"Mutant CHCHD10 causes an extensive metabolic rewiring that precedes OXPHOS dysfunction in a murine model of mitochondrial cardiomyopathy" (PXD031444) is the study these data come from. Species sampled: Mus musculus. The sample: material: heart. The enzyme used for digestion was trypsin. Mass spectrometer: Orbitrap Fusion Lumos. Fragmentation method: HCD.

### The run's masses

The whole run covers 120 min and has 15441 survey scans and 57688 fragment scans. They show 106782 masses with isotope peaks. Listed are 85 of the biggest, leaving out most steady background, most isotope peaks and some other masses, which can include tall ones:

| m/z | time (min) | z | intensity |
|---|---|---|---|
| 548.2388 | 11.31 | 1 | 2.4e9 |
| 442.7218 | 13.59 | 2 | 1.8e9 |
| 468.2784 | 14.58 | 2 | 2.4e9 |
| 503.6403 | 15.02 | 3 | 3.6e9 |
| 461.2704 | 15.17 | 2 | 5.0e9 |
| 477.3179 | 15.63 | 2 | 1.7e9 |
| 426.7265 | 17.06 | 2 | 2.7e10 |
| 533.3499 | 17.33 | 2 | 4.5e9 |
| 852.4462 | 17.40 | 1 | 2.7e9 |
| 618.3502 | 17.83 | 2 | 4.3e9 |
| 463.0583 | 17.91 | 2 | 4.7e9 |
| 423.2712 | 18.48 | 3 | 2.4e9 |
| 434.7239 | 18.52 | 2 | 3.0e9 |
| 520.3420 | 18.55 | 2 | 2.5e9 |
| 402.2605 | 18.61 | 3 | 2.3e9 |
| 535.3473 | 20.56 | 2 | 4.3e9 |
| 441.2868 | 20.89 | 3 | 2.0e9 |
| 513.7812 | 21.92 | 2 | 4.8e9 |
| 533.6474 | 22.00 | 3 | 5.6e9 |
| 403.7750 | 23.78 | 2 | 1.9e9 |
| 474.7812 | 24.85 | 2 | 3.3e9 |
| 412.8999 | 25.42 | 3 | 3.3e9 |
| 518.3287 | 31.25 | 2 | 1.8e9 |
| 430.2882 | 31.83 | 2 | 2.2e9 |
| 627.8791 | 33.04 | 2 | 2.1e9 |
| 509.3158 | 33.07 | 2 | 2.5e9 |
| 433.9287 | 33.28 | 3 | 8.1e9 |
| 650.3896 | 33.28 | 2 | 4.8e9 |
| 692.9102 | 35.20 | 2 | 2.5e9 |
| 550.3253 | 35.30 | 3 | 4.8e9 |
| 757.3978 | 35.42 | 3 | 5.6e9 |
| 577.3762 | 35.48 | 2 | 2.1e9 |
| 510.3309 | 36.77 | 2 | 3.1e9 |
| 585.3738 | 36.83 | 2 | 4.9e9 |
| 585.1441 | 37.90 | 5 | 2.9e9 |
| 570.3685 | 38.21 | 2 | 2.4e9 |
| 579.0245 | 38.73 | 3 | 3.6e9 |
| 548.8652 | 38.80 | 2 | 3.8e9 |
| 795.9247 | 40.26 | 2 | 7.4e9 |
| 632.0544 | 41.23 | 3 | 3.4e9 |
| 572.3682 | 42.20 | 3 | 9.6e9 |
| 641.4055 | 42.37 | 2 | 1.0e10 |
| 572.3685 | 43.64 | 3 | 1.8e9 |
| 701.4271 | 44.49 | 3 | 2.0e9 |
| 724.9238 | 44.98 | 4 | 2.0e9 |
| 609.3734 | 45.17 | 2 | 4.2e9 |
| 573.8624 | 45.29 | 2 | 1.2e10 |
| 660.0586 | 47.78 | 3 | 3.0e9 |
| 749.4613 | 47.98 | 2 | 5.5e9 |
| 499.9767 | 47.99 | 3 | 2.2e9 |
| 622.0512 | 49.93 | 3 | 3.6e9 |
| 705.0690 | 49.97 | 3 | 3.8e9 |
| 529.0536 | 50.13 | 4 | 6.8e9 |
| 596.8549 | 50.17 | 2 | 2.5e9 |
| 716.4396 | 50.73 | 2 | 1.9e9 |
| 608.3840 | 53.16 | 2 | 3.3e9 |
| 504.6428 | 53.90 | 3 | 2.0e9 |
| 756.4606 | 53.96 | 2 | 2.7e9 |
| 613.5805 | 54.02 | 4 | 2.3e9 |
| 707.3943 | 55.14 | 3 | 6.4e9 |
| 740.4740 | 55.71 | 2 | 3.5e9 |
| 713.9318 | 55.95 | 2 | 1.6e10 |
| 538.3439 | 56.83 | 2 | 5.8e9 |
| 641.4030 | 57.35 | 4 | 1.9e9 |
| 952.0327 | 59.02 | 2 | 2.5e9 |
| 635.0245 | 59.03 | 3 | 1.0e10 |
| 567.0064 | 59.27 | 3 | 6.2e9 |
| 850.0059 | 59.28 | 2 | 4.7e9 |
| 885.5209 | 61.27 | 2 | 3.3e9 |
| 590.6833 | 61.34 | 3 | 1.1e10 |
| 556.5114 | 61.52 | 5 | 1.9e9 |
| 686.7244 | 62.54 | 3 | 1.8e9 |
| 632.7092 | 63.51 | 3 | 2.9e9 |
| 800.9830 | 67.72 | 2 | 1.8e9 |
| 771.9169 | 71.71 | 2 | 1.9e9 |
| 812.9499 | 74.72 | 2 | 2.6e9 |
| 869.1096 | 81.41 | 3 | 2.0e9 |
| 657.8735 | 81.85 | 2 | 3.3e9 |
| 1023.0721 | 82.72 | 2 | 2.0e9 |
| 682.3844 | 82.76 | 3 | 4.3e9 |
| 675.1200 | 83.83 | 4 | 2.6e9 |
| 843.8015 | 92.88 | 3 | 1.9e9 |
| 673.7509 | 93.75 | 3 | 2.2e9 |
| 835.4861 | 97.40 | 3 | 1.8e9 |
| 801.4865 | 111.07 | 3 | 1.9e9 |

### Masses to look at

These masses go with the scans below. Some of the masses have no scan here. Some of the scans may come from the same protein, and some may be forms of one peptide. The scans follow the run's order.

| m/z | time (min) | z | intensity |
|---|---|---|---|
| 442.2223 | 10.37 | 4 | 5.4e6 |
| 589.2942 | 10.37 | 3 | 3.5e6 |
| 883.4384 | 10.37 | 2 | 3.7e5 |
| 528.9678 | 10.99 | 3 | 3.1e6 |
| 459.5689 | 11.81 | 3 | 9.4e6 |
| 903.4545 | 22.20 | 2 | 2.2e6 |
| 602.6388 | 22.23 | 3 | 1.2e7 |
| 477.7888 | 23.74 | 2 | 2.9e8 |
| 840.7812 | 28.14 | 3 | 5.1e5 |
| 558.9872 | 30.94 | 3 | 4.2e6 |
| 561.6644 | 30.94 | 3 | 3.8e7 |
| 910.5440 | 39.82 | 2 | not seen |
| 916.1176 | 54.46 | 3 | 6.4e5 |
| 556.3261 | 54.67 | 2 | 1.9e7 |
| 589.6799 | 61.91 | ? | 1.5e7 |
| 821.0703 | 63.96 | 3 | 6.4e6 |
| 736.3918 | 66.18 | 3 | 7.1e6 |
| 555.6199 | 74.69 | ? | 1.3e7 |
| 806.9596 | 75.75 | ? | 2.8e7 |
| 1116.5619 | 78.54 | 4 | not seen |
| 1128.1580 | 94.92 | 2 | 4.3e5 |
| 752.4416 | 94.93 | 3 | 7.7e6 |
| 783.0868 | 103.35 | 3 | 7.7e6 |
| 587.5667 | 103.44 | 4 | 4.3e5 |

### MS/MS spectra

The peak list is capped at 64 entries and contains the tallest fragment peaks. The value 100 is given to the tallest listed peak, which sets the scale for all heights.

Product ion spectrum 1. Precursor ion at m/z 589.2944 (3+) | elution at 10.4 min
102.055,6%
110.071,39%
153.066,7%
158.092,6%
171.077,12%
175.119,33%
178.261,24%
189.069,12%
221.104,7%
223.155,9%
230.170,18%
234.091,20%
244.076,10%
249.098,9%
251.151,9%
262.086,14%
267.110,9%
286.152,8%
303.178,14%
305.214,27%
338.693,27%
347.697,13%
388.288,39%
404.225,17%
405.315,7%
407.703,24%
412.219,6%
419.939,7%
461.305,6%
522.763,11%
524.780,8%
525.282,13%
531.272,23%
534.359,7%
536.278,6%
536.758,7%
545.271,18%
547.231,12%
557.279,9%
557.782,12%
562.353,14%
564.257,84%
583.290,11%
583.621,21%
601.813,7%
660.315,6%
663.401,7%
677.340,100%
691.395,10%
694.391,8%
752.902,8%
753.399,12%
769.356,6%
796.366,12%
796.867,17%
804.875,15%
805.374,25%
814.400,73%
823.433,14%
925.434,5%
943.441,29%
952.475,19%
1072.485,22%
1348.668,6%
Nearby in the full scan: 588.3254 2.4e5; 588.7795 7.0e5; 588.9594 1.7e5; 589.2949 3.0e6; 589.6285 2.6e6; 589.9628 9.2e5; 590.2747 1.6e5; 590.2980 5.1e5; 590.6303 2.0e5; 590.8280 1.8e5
Assigned peaks:
102.055: immonium E
110.071: immonium H
158.092: y1-NH3
175.119: y1
223.155: internal-HL-CO
234.091: a2
244.076: b2-H2O
249.098: internal-EH-H2O
251.151: internal-HL
262.086: b2
267.110: internal-EH
286.152: y2-NH3
303.178: y2
305.214: cleaved tag
338.693: b3-H2O++
347.697: b3++
404.225: y3
407.703: y6++
412.219: b4++
534.359: internal-TK[TMTpro]
536.758: b6-NH3++
545.271: b6++
547.231: y4-NH3
562.353: internal-K[TMTpro]E
564.257: y4
583.290: precursor-H2O+++
583.621: precursor-NH3+++
601.813: b7++
660.315: y5-NH3
663.401: internal-TK[TMTpro]E
677.340: y5
691.395: internal-K[TMTpro]EE
694.391: b3
752.902: y9++
753.399: y9++ M+1
814.400: y6
823.433: b4
925.434: y7-H2O
943.441: y7
952.475: b5
1072.485: y8
Proposed sequence: C[Carbamidomethyl]TK[TMTpro]EEHLC[Carbamidomethyl]TQR
ID confidence: 99%
From: Isoform 2 of Tropomyosin alpha-3 chain (Tpm3, P21107-2) (or a close relative)

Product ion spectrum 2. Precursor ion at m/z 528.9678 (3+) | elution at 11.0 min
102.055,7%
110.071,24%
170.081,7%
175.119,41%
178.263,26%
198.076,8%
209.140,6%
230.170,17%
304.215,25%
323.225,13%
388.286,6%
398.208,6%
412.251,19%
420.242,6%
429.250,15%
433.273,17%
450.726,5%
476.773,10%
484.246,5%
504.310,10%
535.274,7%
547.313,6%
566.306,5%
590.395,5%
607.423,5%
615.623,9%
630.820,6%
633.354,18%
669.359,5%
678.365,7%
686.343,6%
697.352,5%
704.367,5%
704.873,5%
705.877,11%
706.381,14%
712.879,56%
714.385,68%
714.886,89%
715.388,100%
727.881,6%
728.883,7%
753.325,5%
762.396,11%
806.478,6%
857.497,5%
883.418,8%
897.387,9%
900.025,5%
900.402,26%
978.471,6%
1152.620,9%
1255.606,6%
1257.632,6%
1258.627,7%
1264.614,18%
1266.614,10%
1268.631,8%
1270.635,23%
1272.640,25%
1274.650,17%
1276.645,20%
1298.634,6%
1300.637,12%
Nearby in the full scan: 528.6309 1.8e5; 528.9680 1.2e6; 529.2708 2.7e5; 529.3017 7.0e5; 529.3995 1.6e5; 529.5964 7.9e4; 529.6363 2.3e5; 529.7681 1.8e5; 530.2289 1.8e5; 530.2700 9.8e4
Assigned peaks:
102.055: immonium E
175.119: y1
304.215: y2++
412.251: y4++
433.273: b1
476.773: y5++
504.310: b2
590.395: y2-NH3
607.423: y2
633.354: b3
762.396: b4
978.471: b6
1152.620: y7
Proposed sequence: [TMTpro]-QAEESEK[TMTpro]R
ID confidence: 99%
From: Glutamyl-tRNA(Gln) amidotransferase subunit A, mitochondrial (Qrsl1, Q9CZN8)

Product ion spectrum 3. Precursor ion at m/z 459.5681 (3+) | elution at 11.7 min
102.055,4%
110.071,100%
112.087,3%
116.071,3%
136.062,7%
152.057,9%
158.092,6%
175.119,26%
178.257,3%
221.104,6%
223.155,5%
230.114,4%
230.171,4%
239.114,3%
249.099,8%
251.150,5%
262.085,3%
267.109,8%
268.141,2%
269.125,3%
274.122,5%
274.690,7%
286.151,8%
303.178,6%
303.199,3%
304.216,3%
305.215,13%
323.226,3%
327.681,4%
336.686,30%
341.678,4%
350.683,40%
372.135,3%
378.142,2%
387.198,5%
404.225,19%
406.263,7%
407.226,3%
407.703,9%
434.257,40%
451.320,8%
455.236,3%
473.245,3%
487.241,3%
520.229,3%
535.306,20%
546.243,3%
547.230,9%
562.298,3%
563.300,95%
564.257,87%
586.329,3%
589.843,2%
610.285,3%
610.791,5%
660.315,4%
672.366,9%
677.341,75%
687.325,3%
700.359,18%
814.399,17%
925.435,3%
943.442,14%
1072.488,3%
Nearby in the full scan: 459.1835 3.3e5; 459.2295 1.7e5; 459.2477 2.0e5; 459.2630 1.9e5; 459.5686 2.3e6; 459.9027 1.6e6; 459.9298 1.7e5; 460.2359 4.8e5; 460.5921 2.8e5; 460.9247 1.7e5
Against scan 1, this peptide measures about 389.18 Da lighter. Recurring here: that scan's y1, y2, y3, y4, y5, y6, y6++ and y7. Moved by the same mass, divided by the ion's charge: scan 1's b4 to 434.257 (b1 here), b5 to 563.300 (b2 here), b6++ to 350.683 (b3++ here), b7++ to 407.226 (b4++ here).
Assigned peaks:
102.055: immonium E
110.071: immonium H
112.087: immonium R-NH3
158.092: y1-NH3
175.119: y1
223.155: internal-HL-CO
230.114: internal-TQ
239.114: internal-EH-CO
249.099: internal-EH-H2O
251.150: internal-HL
262.085: internal-C[Carbamidomethyl]T
267.109: internal-EH
274.122: internal-LC[Carbamidomethyl]
286.151: y2-NH3
303.178: y2
305.215: cleaved tag
341.678: b3-H2O++
350.683: b3++
387.198: y3-NH3
404.225: y3
406.263: a1
407.226: b4++
407.703: y6++
434.257: b1
487.241: b5++
535.306: a2
546.243: y4-H2O
547.230: y4-NH3
563.300: b2
564.257: y4
660.315: y5-NH3
672.366: a3
677.341: y5
700.359: b3
814.399: y6
925.435: y7-H2O
943.442: y7
Proposed sequence: [TMTpro]-EEHLC[Carbamidomethyl]TQR
ID confidence: 99%
From: Isoform 2 of Tropomyosin alpha-3 chain (Tpm3, P21107-2) (or a close relative)

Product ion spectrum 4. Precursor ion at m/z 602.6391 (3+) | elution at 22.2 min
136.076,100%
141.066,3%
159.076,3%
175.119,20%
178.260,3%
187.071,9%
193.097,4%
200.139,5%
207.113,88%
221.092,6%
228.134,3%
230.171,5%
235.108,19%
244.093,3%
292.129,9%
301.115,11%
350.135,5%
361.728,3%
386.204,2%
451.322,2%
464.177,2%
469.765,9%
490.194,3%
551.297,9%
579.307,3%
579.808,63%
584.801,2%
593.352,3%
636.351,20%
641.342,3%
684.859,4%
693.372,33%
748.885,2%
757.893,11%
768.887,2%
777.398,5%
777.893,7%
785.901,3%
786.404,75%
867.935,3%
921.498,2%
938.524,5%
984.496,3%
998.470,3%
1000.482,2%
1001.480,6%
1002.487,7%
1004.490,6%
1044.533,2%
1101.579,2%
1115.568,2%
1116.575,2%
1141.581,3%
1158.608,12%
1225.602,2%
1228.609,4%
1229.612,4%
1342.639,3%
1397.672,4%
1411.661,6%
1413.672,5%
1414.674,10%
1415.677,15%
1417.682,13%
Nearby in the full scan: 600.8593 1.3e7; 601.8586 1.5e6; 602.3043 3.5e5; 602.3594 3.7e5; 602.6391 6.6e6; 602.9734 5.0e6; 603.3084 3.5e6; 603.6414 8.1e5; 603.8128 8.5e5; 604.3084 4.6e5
Assigned peaks:
136.076: immonium Y
159.076: internal-GE-CO
175.119: y1
187.071: internal-GE
193.097: internal-YG-CO
200.139: internal-NI-CO
207.113: a2
221.092: internal-YG
228.134: internal-NI
235.108: b2
244.093: internal-EN
292.129: b3
301.115: internal-GEN
350.135: internal-YGE
361.728: y3++
464.177: internal-YGEN
469.765: y5++
551.297: y6++
579.808: y7++
636.351: y8++
684.859: y9-NH3++
693.372: y9++
748.885: y10-H2O++
757.893: y10++
777.398: y11-H2O++
777.893: y11-NH3++
786.404: y11++
867.935: y12++
921.498: y5-NH3
938.524: y5
1101.579: y6
1141.581: y7-NH3
1158.608: y7
Proposed sequence: AYGENIGYSEK[TMTpro]DR
ID confidence: 99%
From: Sodium/potassium-transporting ATPase subunit beta-1 (Atp1b1, P14094)

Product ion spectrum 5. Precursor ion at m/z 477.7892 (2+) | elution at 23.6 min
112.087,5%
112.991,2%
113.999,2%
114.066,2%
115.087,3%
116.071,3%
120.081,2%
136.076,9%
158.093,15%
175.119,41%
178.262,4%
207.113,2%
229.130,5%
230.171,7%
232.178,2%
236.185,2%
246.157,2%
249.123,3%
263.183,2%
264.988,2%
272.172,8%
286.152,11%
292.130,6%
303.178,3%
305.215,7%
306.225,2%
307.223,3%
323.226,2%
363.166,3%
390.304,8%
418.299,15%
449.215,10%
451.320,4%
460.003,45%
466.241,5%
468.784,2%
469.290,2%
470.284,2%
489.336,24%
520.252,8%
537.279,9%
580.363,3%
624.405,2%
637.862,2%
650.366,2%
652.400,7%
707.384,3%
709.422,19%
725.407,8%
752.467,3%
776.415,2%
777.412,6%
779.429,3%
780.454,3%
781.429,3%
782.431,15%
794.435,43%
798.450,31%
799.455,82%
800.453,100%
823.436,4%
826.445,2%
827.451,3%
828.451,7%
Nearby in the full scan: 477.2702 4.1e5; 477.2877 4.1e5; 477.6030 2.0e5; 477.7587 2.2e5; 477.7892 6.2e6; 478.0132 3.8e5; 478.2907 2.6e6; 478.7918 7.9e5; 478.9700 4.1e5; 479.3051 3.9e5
Assigned peaks: none made
Proposed sequence: no peptide assigned

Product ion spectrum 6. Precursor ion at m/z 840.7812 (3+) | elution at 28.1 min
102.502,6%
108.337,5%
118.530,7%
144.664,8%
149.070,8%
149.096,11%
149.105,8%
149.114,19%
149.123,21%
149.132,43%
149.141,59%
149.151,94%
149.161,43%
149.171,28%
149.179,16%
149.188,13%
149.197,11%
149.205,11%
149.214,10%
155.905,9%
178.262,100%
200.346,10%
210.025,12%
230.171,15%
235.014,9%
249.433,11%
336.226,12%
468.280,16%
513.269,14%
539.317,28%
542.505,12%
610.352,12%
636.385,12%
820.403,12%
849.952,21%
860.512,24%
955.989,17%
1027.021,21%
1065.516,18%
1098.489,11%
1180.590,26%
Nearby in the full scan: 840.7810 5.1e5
Assigned peaks:
468.280: b1
539.317: b2
610.352: b3
849.952: y14++
955.989: y16++
1027.021: y18++
1065.516: y11
Proposed sequence: [TMTpro]-YAAPDK[TMTpro]NSSSSTIGSPSSR
ID confidence: 90%
From: Vacuolar protein sorting 13D (Vps13d, B1ART2)

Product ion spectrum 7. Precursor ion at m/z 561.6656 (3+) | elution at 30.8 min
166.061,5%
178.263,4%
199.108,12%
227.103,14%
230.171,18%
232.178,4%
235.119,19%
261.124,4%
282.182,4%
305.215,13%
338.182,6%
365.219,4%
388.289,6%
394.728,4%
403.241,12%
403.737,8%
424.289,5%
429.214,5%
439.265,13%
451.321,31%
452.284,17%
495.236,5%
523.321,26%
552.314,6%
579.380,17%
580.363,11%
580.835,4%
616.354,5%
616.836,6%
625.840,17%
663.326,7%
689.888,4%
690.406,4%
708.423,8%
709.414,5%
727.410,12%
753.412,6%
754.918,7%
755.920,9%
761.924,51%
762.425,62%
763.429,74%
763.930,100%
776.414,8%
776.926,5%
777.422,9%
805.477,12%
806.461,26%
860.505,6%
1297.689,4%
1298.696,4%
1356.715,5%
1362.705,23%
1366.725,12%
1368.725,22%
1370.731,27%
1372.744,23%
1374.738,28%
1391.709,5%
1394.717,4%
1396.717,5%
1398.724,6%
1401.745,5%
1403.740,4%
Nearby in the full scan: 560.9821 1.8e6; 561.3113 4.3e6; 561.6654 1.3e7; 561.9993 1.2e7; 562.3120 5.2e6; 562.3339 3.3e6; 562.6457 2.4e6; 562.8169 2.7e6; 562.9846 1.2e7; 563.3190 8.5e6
Assigned peaks:
305.215: cleaved tag
394.728: y4-H2O++
403.737: y4++
424.289: a1
439.265: b5++
451.321: y1
452.284: b1
523.321: b2
552.314: b7++
580.363: y2
580.835: y7++
616.354: y8++
616.836: b8++
709.414: y3
806.461: y4
860.505: b5-NH3
Proposed sequence: [TMTpro]-FAPTRPEEK[TMTpro]
ID confidence: 99%
From: Ubiquinol-cytochrome c reductase complex assembly factor 2 (Uqcc2, Q9CQY6)

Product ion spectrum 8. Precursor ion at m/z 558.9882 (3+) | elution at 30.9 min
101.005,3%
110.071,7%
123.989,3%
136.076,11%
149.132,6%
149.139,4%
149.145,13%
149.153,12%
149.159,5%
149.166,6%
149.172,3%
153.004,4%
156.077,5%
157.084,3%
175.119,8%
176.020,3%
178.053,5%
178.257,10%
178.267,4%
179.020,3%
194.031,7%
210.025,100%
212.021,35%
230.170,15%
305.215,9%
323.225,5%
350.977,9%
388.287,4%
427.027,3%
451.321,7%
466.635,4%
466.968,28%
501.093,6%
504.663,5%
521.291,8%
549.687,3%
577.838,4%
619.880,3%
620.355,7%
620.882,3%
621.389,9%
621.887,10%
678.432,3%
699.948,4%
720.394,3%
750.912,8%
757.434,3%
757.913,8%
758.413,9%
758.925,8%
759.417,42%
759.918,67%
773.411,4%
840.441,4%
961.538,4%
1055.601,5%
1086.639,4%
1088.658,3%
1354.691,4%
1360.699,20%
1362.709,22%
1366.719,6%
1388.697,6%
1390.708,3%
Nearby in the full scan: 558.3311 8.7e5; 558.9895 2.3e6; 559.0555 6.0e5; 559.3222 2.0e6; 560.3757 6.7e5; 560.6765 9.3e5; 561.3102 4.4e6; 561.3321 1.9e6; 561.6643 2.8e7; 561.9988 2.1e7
Assigned peaks:
136.076: immonium Y
175.119: y1
305.215: cleaved tag
521.291: b2
577.838: y7++
620.355: b3
840.441: b5
1055.601: y6
Proposed sequence: [TMTpro]-SEVYGPMK[TMTpro]R
ID confidence: 90%
From: Aminopeptidase N (Anpep, P97449)

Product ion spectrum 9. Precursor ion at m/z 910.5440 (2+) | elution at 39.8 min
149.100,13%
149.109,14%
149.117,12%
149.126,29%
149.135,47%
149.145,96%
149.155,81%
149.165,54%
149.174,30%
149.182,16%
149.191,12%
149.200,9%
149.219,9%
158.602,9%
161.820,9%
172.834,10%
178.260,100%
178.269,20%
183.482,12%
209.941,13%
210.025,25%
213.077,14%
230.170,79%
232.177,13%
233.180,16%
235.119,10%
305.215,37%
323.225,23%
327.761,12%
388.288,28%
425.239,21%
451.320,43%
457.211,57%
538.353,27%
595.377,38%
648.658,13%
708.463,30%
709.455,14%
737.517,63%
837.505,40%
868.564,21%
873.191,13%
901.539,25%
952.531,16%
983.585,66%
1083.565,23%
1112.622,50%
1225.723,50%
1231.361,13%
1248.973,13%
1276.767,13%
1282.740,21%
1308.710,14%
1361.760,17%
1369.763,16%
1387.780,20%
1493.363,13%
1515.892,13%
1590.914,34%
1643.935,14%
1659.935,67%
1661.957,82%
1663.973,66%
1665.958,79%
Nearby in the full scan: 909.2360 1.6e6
Assigned peaks:
305.215: cleaved tag
451.320: y1
538.353: y2
595.377: y3
708.463: y4
737.517: b1
837.505: y5
868.564: b2
901.539: precursor-H2O++
952.531: y6
983.585: b3
1083.565: y7
1112.622: b4
1225.723: b5
1282.740: b6
1369.763: b7
Proposed sequence: [TMTpro]-K[TMTpro]MDELGSK[TMTpro]
ID confidence: 99%
From: Claudin-11 (Cldn11, Q60771)

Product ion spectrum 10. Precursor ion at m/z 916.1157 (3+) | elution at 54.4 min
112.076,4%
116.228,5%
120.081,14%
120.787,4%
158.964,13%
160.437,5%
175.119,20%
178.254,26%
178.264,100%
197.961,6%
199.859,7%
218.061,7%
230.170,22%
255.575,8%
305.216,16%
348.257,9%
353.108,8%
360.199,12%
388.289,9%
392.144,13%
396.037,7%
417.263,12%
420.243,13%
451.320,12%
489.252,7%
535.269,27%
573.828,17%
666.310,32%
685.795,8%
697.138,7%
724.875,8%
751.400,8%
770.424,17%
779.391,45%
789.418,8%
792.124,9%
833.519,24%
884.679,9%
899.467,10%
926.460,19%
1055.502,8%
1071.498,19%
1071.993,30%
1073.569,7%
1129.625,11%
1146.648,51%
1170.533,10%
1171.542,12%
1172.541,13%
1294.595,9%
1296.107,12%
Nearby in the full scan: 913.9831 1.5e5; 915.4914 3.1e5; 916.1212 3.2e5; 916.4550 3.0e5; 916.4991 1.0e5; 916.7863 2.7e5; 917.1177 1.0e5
Assigned peaks:
120.081: immonium F
175.119: y1
305.216: cleaved tag
392.144: internal-FED
417.263: y4++
420.243: b1
535.269: b2
573.828: y7++
666.310: b3
751.400: a4
779.391: b4
833.519: y4
926.460: b5
1055.502: b6
1129.625: y7-NH3
1146.648: y7
1170.533: b7
1171.542: b7 M+1
1172.541: b7 M+2
Proposed sequence: [TMTpro]-DDMIFEDC[Carbamidomethyl]GNVPSEPK[TMTpro]ER
ID confidence: 99%
From: Sodium/potassium-transporting ATPase subunit beta-1 (Atp1b1, P14094)

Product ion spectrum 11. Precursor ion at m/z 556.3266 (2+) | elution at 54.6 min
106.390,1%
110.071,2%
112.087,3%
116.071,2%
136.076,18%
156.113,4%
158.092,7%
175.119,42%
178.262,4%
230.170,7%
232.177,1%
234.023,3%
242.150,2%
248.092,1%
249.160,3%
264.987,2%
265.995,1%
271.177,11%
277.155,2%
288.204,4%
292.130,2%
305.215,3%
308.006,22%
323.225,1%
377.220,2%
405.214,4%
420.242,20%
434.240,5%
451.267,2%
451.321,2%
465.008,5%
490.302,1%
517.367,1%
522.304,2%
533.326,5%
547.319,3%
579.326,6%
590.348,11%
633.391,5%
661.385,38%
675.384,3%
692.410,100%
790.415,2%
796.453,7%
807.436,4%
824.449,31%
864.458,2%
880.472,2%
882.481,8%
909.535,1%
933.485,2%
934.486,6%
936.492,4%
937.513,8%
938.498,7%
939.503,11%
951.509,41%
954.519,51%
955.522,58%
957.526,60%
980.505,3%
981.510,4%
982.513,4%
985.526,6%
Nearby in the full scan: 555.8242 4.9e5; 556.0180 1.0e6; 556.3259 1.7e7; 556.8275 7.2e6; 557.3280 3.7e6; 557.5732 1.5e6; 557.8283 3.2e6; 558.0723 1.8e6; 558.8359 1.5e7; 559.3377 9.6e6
Assigned peaks:
112.087: immonium R-NH3
136.076: immonium Y
158.092: y1-NH3
175.119: y1
242.150: internal-LGA
249.160: internal-YL-CO
271.177: y2-NH3
277.155: internal-YL
288.204: y2
292.130: internal-GAY
305.215: cleaved tag
405.214: internal-LGAY
420.242: b1
434.240: y3-NH3
451.267: y3
522.304: y4
533.326: b2
547.319: precursor-H2O++
579.326: y5
590.348: b3
633.391: a4
661.385: b4
675.384: y6-NH3
692.410: y6
796.453: a5
824.449: b5
Proposed sequence: [TMTpro]-DLGAYLR
ID confidence: 99%
From: Ubiquinol-cytochrome c reductase complex assembly factor 2 (Uqcc2, Q9CQY6)

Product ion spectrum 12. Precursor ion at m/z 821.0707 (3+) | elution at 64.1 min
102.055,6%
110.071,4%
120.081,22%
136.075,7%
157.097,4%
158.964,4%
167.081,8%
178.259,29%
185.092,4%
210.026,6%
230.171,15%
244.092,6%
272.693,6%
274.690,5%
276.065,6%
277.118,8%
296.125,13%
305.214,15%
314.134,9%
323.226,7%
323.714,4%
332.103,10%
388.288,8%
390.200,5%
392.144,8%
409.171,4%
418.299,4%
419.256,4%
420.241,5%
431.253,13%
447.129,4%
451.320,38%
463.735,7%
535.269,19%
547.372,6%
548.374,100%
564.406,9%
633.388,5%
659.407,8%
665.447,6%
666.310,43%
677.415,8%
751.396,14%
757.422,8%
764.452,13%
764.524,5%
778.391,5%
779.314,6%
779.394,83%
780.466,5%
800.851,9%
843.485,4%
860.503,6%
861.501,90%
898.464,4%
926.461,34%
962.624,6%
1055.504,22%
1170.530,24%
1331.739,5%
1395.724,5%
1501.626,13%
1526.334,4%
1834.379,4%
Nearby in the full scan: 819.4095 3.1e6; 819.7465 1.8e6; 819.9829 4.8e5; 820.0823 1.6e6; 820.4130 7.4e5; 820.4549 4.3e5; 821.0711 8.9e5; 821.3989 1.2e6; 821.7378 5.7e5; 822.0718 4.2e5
Compared with scan 10, the neutral mass is about 285.13 Da lighter. Recurring here: scan 10's b1, b2, b3, b4, b5, b6 and b7. Shifted by that mass, divided by the ion's charge: that scan's y4 to 548.374 (y2 here), y4++ to 274.690 (y2++ here), y7 to 861.501 (y5 here), y7++ to 431.253 (y5++ here).
Assigned peaks:
102.055: immonium E
120.081: immonium F
157.097: internal-PS-CO
167.081: internal-PS-H2O
185.092: internal-PS
274.690: y2++
276.065: internal-DC[Carbamidomethyl]
277.118: internal-FE
296.125: internal-PSE-H2O
305.214: cleaved tag
314.134: internal-PSE
332.103: internal-C[Carbamidomethyl]GN
390.200: internal-IFE
392.144: internal-FED
420.241: b1
431.253: y5++
447.129: internal-DC[Carbamidomethyl]GN
451.320: y1
535.269: b2
548.374: y2
659.407: y3-H2O
666.310: b3
677.415: y3
751.396: a4
764.452: y4
779.394: b4
843.485: y5-H2O
861.501: y5
898.464: a5
926.461: b5
1055.504: b6
1170.530: b7
1501.626: b10
Proposed sequence: [TMTpro]-DDMIFEDC[Carbamidomethyl]GNVPSEPK[TMTpro]
ID confidence: 99%
From: Sodium/potassium-transporting ATPase subunit beta-1 (Atp1b1, P14094)

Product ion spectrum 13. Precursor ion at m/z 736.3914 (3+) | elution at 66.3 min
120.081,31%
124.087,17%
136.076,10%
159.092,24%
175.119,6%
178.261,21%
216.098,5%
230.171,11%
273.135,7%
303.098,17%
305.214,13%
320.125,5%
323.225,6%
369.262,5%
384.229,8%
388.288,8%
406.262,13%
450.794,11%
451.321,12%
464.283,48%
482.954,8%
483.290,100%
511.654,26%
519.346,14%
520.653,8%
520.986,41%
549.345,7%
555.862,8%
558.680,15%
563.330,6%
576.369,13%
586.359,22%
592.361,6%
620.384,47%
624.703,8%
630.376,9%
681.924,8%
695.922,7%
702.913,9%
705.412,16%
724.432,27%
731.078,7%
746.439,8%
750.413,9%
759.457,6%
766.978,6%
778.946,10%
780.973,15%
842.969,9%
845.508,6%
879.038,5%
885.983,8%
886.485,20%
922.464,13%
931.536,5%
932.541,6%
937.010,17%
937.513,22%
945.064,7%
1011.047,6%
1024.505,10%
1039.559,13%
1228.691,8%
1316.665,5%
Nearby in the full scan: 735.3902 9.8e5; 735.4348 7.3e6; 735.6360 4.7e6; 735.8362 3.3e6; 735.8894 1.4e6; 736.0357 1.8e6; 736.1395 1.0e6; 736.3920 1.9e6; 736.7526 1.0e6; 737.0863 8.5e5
Assigned peaks: none made
Proposed sequence: unknown
Seems to contain ions of: [TMTpro]-TLGEC[Carbamidomethyl]GFTSQTARPQAPATVGLAFR, charge 4, m/z 735.89; its peaks: y1 175.119, b2 519.346, y5 563.330, b3 576.369, b4 705.412, b6 922.464, y9 931.536

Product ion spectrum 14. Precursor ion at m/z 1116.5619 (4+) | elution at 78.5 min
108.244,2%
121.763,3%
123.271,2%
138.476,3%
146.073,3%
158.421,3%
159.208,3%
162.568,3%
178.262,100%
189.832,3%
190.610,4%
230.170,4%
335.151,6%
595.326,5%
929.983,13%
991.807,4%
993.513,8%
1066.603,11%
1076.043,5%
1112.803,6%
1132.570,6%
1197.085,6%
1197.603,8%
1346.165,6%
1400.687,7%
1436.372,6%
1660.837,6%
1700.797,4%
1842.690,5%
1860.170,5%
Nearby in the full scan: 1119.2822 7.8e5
Assigned peaks:
335.151: y2
595.326: b7++
993.513: b14++
1066.603: y6
1132.570: b16++
1197.085: b17++
1346.165: b20++
1400.687: y9
Proposed sequence: [TMTpro]-TNNWVNRPPTLMEQYN[Deamidated]EINAISTAC[Carbamidomethyl]SSGLK[TMTpro]EC[Carbamidomethyl]R
ID confidence: 45%
Could also be: [TMTpro]-TNNWVN[Deamidated]RPPTLMEQYNEINAISTAC[Carbamidomethyl]SSGLK[TMTpro]EC[Carbamidomethyl]R (confidence 10%); [TMTpro]-TN[Deamidated]NWVNRPPTLMEQYNEINAISTAC[Carbamidomethyl]SSGLK[TMTpro]EC[Carbamidomethyl]R (confidence 5%); [TMTpro]-TNN[Deamidated]WVNRPPTLMEQYNEINAISTAC[Carbamidomethyl]SSGLK[TMTpro]EC[Carbamidomethyl]R (confidence 5%)
From: Aminopeptidase N (Anpep, P97449), if the peptide is right

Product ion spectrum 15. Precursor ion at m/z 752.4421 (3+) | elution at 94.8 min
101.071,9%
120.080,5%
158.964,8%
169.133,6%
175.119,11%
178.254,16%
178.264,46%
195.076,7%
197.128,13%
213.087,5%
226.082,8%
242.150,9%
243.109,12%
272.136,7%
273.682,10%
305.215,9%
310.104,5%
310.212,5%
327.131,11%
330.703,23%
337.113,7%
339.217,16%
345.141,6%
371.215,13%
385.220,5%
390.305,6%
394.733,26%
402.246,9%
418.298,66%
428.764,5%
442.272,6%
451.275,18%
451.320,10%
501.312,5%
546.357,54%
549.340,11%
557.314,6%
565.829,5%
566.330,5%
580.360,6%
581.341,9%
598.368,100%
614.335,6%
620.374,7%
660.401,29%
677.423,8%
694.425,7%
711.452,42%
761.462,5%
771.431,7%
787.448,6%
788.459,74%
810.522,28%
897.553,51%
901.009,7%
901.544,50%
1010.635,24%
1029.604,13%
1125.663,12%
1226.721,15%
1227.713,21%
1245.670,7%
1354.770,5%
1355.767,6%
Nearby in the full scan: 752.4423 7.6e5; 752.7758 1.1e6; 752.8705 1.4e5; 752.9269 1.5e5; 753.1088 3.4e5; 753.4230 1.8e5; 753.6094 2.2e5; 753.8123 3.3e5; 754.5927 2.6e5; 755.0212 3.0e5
Assigned peaks:
101.071: immonium Q
169.133: internal-PV-CO
175.119: y1
197.128: internal-PV
242.150: internal-QL
243.109: internal-QN
272.136: y2-NH3
305.215: cleaved tag
310.212: internal-VIP
327.131: internal-QTD-H2O
345.141: internal-QTD
385.220: y3-NH3
390.305: a1
402.246: y3
418.298: b1
501.312: y4
546.357: b2
581.341: y5-NH3
598.368: y5
660.401: b3
694.425: y6-NH3
711.452: y6
771.431: b4-NH3
788.459: b4
810.522: y7
897.553: y8
901.544: b5
1010.635: y9
1029.604: b6
1125.663: y10
1226.721: y11
1245.670: b8
1354.770: y12
1355.767: y12 M+1
Proposed sequence: [TMTpro]-LQNQLQTDLSVIPVINR
ID confidence: 99%
From: Aminopeptidase N (Anpep, P97449)

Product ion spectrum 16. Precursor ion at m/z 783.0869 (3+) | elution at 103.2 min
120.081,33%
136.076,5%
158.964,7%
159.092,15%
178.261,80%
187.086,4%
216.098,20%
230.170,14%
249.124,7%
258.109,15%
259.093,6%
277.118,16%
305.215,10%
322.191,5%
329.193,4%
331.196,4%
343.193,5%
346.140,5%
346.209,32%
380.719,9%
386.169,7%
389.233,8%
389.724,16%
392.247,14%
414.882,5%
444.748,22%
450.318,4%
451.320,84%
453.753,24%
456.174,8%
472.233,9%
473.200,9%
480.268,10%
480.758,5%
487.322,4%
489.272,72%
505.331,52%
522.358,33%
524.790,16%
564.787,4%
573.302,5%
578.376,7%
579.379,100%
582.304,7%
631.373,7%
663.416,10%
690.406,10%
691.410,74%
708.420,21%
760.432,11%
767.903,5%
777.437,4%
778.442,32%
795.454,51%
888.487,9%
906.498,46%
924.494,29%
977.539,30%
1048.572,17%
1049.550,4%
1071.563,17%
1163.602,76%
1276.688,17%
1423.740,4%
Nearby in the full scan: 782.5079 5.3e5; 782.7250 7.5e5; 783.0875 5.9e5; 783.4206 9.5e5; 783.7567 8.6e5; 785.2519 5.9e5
Assigned peaks:
120.081: immonium F
159.092: immonium W
216.098: internal-SQ
249.124: internal-FE-CO
258.109: internal-AAD
277.118: internal-FE
305.215: cleaved tag
386.169: internal-QAAD
392.247: b1
451.320: y1
487.322: b2-H2O
505.331: b2
522.358: y2
579.379: y3
663.416: a3
690.406: y4-H2O
691.410: b3
708.420: y4
760.432: b4-H2O
777.437: y5-H2O
778.442: b4
795.454: y5
888.487: b5-H2O
906.498: b5
924.494: y6
977.539: b6
1048.572: b7
1071.563: y7
1163.602: b8
1276.688: b9
Proposed sequence: [TMTpro]-SLWSQAADLFESEGAK[TMTpro]
ID confidence: 99%
From: Glutamyl-tRNA(Gln) amidotransferase subunit A, mitochondrial (Qrsl1, Q9CZN8)

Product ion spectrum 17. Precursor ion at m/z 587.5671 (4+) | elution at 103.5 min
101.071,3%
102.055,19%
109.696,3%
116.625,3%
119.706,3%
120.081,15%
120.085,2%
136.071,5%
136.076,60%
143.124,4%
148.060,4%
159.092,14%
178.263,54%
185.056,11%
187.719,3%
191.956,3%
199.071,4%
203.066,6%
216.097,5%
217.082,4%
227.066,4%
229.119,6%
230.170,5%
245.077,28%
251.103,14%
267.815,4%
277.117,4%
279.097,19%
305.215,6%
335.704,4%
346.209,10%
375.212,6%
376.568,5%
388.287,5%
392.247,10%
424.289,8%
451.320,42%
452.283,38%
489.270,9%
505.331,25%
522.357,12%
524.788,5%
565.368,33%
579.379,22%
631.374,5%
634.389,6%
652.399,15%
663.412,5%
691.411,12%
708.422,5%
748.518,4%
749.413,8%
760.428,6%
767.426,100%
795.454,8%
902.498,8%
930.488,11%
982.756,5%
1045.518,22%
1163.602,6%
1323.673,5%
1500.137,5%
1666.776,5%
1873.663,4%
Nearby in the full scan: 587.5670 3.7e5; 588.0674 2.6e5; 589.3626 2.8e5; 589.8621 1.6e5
Same neutral mass as scan 16, in a different charge state and at about the same time. Shared peaks include that scan's b2, b3, b8, y1, y2, y3, y4 and y5.
Assigned peaks:
101.071: immonium Q
102.055: immonium E
120.081: immonium F
159.092: immonium W
305.215: cleaved tag
392.247: b1
451.320: y1
505.331: b2
522.357: y2
579.379: y3
663.412: a3
691.411: b3
708.422: y4
760.428: b4-H2O
795.454: y5
1163.602: b8
Proposed sequence: [TMTpro]-SLWSQAADLFESEGAK[TMTpro]
ID confidence: 99%
From: Glutamyl-tRNA(Gln) amidotransferase subunit A, mitochondrial (Qrsl1, Q9CZN8)

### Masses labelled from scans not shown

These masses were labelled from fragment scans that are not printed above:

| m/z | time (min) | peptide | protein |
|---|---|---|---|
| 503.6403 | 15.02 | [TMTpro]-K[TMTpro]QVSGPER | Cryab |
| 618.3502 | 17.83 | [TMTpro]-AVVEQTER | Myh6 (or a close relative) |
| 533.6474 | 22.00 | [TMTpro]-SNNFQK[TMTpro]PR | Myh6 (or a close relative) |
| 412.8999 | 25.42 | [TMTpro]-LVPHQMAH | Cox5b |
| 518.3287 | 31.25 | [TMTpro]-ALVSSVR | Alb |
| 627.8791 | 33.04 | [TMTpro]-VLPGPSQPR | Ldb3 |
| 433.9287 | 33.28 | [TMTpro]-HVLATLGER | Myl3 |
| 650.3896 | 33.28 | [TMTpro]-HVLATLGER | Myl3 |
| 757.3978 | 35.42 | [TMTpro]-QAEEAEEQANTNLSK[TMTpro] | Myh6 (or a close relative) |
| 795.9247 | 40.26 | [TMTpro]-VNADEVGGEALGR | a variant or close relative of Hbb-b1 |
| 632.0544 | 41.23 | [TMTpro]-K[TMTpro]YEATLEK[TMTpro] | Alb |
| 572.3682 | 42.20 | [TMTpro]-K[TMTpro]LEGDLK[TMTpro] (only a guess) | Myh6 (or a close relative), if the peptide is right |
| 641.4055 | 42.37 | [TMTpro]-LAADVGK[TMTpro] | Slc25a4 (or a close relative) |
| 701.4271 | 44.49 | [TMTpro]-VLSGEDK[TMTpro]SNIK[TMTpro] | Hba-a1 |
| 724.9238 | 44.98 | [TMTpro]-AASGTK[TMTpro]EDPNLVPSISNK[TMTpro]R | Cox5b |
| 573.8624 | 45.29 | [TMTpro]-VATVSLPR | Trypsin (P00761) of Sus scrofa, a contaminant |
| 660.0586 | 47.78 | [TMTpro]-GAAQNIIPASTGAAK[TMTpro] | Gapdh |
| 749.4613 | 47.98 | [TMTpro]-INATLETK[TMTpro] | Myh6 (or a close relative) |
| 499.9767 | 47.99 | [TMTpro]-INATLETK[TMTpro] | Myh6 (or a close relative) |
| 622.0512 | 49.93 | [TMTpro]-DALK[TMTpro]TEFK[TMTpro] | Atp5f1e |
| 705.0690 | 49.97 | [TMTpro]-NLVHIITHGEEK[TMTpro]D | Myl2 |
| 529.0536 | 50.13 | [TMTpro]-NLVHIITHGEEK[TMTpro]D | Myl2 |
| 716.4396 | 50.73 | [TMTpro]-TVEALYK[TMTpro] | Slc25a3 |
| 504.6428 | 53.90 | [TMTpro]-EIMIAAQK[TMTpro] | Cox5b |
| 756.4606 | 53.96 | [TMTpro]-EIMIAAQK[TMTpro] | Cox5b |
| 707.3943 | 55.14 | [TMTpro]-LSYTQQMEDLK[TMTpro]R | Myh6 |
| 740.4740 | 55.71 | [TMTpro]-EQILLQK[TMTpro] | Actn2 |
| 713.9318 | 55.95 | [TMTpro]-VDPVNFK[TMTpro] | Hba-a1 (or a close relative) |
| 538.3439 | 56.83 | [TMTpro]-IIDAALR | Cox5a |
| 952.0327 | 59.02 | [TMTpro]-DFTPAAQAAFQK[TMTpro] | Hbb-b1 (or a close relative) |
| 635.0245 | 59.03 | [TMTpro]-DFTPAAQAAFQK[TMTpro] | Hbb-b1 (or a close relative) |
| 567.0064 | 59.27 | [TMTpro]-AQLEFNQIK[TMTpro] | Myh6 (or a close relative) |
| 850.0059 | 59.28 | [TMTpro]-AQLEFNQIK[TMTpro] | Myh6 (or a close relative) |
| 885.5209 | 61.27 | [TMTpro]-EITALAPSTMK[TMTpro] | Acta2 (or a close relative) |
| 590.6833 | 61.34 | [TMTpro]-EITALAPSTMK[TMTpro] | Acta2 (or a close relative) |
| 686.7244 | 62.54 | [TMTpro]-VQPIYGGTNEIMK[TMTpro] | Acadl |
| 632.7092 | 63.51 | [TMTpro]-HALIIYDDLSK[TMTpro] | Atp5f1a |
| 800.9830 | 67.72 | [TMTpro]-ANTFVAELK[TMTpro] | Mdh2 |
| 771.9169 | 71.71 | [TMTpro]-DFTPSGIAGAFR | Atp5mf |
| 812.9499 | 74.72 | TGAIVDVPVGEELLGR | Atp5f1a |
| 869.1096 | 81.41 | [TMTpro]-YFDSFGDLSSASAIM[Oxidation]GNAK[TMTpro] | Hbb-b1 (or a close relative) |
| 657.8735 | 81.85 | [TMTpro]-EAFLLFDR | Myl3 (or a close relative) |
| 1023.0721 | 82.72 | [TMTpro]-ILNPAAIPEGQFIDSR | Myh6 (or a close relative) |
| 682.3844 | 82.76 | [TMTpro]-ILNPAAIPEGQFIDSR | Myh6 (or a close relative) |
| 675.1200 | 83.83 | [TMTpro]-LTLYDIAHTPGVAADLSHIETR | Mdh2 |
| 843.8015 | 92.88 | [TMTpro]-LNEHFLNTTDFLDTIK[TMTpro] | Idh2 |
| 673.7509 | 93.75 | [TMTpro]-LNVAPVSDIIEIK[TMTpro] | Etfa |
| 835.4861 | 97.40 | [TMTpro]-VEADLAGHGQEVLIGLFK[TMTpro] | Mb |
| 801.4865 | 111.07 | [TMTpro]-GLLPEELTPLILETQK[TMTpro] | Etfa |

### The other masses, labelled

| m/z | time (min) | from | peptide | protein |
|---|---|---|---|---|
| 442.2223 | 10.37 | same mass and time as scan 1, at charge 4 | C[Carbamidomethyl]TK[TMTpro]EEHLC[Carbamidomethyl]TQR | Tpm3 (or a close relative) |
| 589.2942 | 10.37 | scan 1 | C[Carbamidomethyl]TK[TMTpro]EEHLC[Carbamidomethyl]TQR | Tpm3 (or a close relative) |
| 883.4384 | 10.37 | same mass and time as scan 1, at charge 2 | C[Carbamidomethyl]TK[TMTpro]EEHLC[Carbamidomethyl]TQR | Tpm3 (or a close relative) |
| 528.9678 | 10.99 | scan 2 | [TMTpro]-QAEESEK[TMTpro]R | Qrsl1 |
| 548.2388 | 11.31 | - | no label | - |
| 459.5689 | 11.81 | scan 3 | [TMTpro]-EEHLC[Carbamidomethyl]TQR | Tpm3 (or a close relative) |
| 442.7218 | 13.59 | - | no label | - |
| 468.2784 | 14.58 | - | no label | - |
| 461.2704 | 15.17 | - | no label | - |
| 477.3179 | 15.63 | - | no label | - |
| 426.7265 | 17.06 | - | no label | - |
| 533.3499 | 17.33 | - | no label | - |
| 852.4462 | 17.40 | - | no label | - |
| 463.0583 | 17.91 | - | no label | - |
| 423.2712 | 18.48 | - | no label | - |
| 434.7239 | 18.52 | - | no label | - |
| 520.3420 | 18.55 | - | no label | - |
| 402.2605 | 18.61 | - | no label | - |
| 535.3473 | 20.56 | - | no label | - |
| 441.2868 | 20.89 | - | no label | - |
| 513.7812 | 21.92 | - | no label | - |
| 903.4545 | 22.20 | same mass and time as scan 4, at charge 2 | AYGENIGYSEK[TMTpro]DR | Atp1b1 |
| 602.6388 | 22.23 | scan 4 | AYGENIGYSEK[TMTpro]DR | Atp1b1 |
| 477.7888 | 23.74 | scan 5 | no label | - |
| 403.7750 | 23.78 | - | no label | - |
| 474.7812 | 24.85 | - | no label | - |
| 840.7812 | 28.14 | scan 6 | [TMTpro]-YAAPDK[TMTpro]NSSSSTIGSPSSR | Vps13d |
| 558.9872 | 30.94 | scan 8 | [TMTpro]-SEVYGPMK[TMTpro]R | Anpep |
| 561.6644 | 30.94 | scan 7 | [TMTpro]-FAPTRPEEK[TMTpro] | Uqcc2 |
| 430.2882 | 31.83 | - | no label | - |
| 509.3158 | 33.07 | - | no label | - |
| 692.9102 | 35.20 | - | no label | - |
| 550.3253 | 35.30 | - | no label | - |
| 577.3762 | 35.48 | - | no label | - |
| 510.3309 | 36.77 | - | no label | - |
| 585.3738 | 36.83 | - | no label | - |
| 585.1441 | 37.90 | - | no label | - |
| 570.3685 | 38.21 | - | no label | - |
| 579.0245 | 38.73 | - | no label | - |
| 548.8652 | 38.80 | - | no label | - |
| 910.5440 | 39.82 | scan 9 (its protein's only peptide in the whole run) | [TMTpro]-K[TMTpro]MDELGSK[TMTpro] | Cldn11 (rests on one peptide) |
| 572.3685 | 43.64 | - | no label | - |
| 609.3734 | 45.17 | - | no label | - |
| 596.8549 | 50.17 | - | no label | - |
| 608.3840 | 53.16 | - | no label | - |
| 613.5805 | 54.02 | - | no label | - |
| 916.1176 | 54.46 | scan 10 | [TMTpro]-DDMIFEDC[Carbamidomethyl]GNVPSEPK[TMTpro]ER | Atp1b1 |
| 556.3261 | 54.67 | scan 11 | [TMTpro]-DLGAYLR | Uqcc2 |
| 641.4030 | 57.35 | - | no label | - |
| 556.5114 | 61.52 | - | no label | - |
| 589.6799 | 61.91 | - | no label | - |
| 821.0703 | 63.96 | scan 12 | [TMTpro]-DDMIFEDC[Carbamidomethyl]GNVPSEPK[TMTpro] | Atp1b1 |
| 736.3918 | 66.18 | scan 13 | no label | - |
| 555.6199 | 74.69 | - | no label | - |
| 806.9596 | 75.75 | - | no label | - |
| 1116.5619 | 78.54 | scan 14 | [TMTpro]-TNNWVNRPPTLMEQYN[Deamidated]EINAISTAC[Carbamidomethyl]SSGLK[TMTpro]EC[Carbamidomethyl]R (only a guess) | Anpep, if the peptide is right |
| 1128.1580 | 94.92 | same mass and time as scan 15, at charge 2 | [TMTpro]-LQNQLQTDLSVIPVINR | Anpep |
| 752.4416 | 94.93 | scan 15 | [TMTpro]-LQNQLQTDLSVIPVINR | Anpep |
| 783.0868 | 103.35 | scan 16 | [TMTpro]-SLWSQAADLFESEGAK[TMTpro] | Qrsl1 |
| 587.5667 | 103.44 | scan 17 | [TMTpro]-SLWSQAADLFESEGAK[TMTpro] | Qrsl1 |

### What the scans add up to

- Scans 1 and 3: 2 peptides of Isoform 2 of Tropomyosin alpha-3 chain (Tpm3, P21107-2). These scans cover residues 226-236 of its 248 residues. Each could also come from a close relative.
- Scans 2, 16 and 17: 2 peptides of Glutamyl-tRNA(Gln) amidotransferase subunit A, mitochondrial (Qrsl1, Q9CZN8). These scans cover residues 51-58 and 292-307 of its 525 residues.
- Scans 4, 10 and 12: 3 peptides of Sodium/potassium-transporting ATPase subunit beta-1 (Atp1b1, P14094). These scans cover residues 119-136 and 279-291 of its 304 residues.
- Scans 7 and 11: 2 peptides of Ubiquinol-cytochrome c reductase complex assembly factor 2 (Uqcc2, Q9CQY6). These scans cover residues 26-32 and 115-123 of its 136 residues.
- Scans 8 and 15: 2 peptides of Aminopeptidase N (Anpep, P97449). These scans cover residues 641-657 and 711-719 of its 966 residues. Scan 14 may belong here too.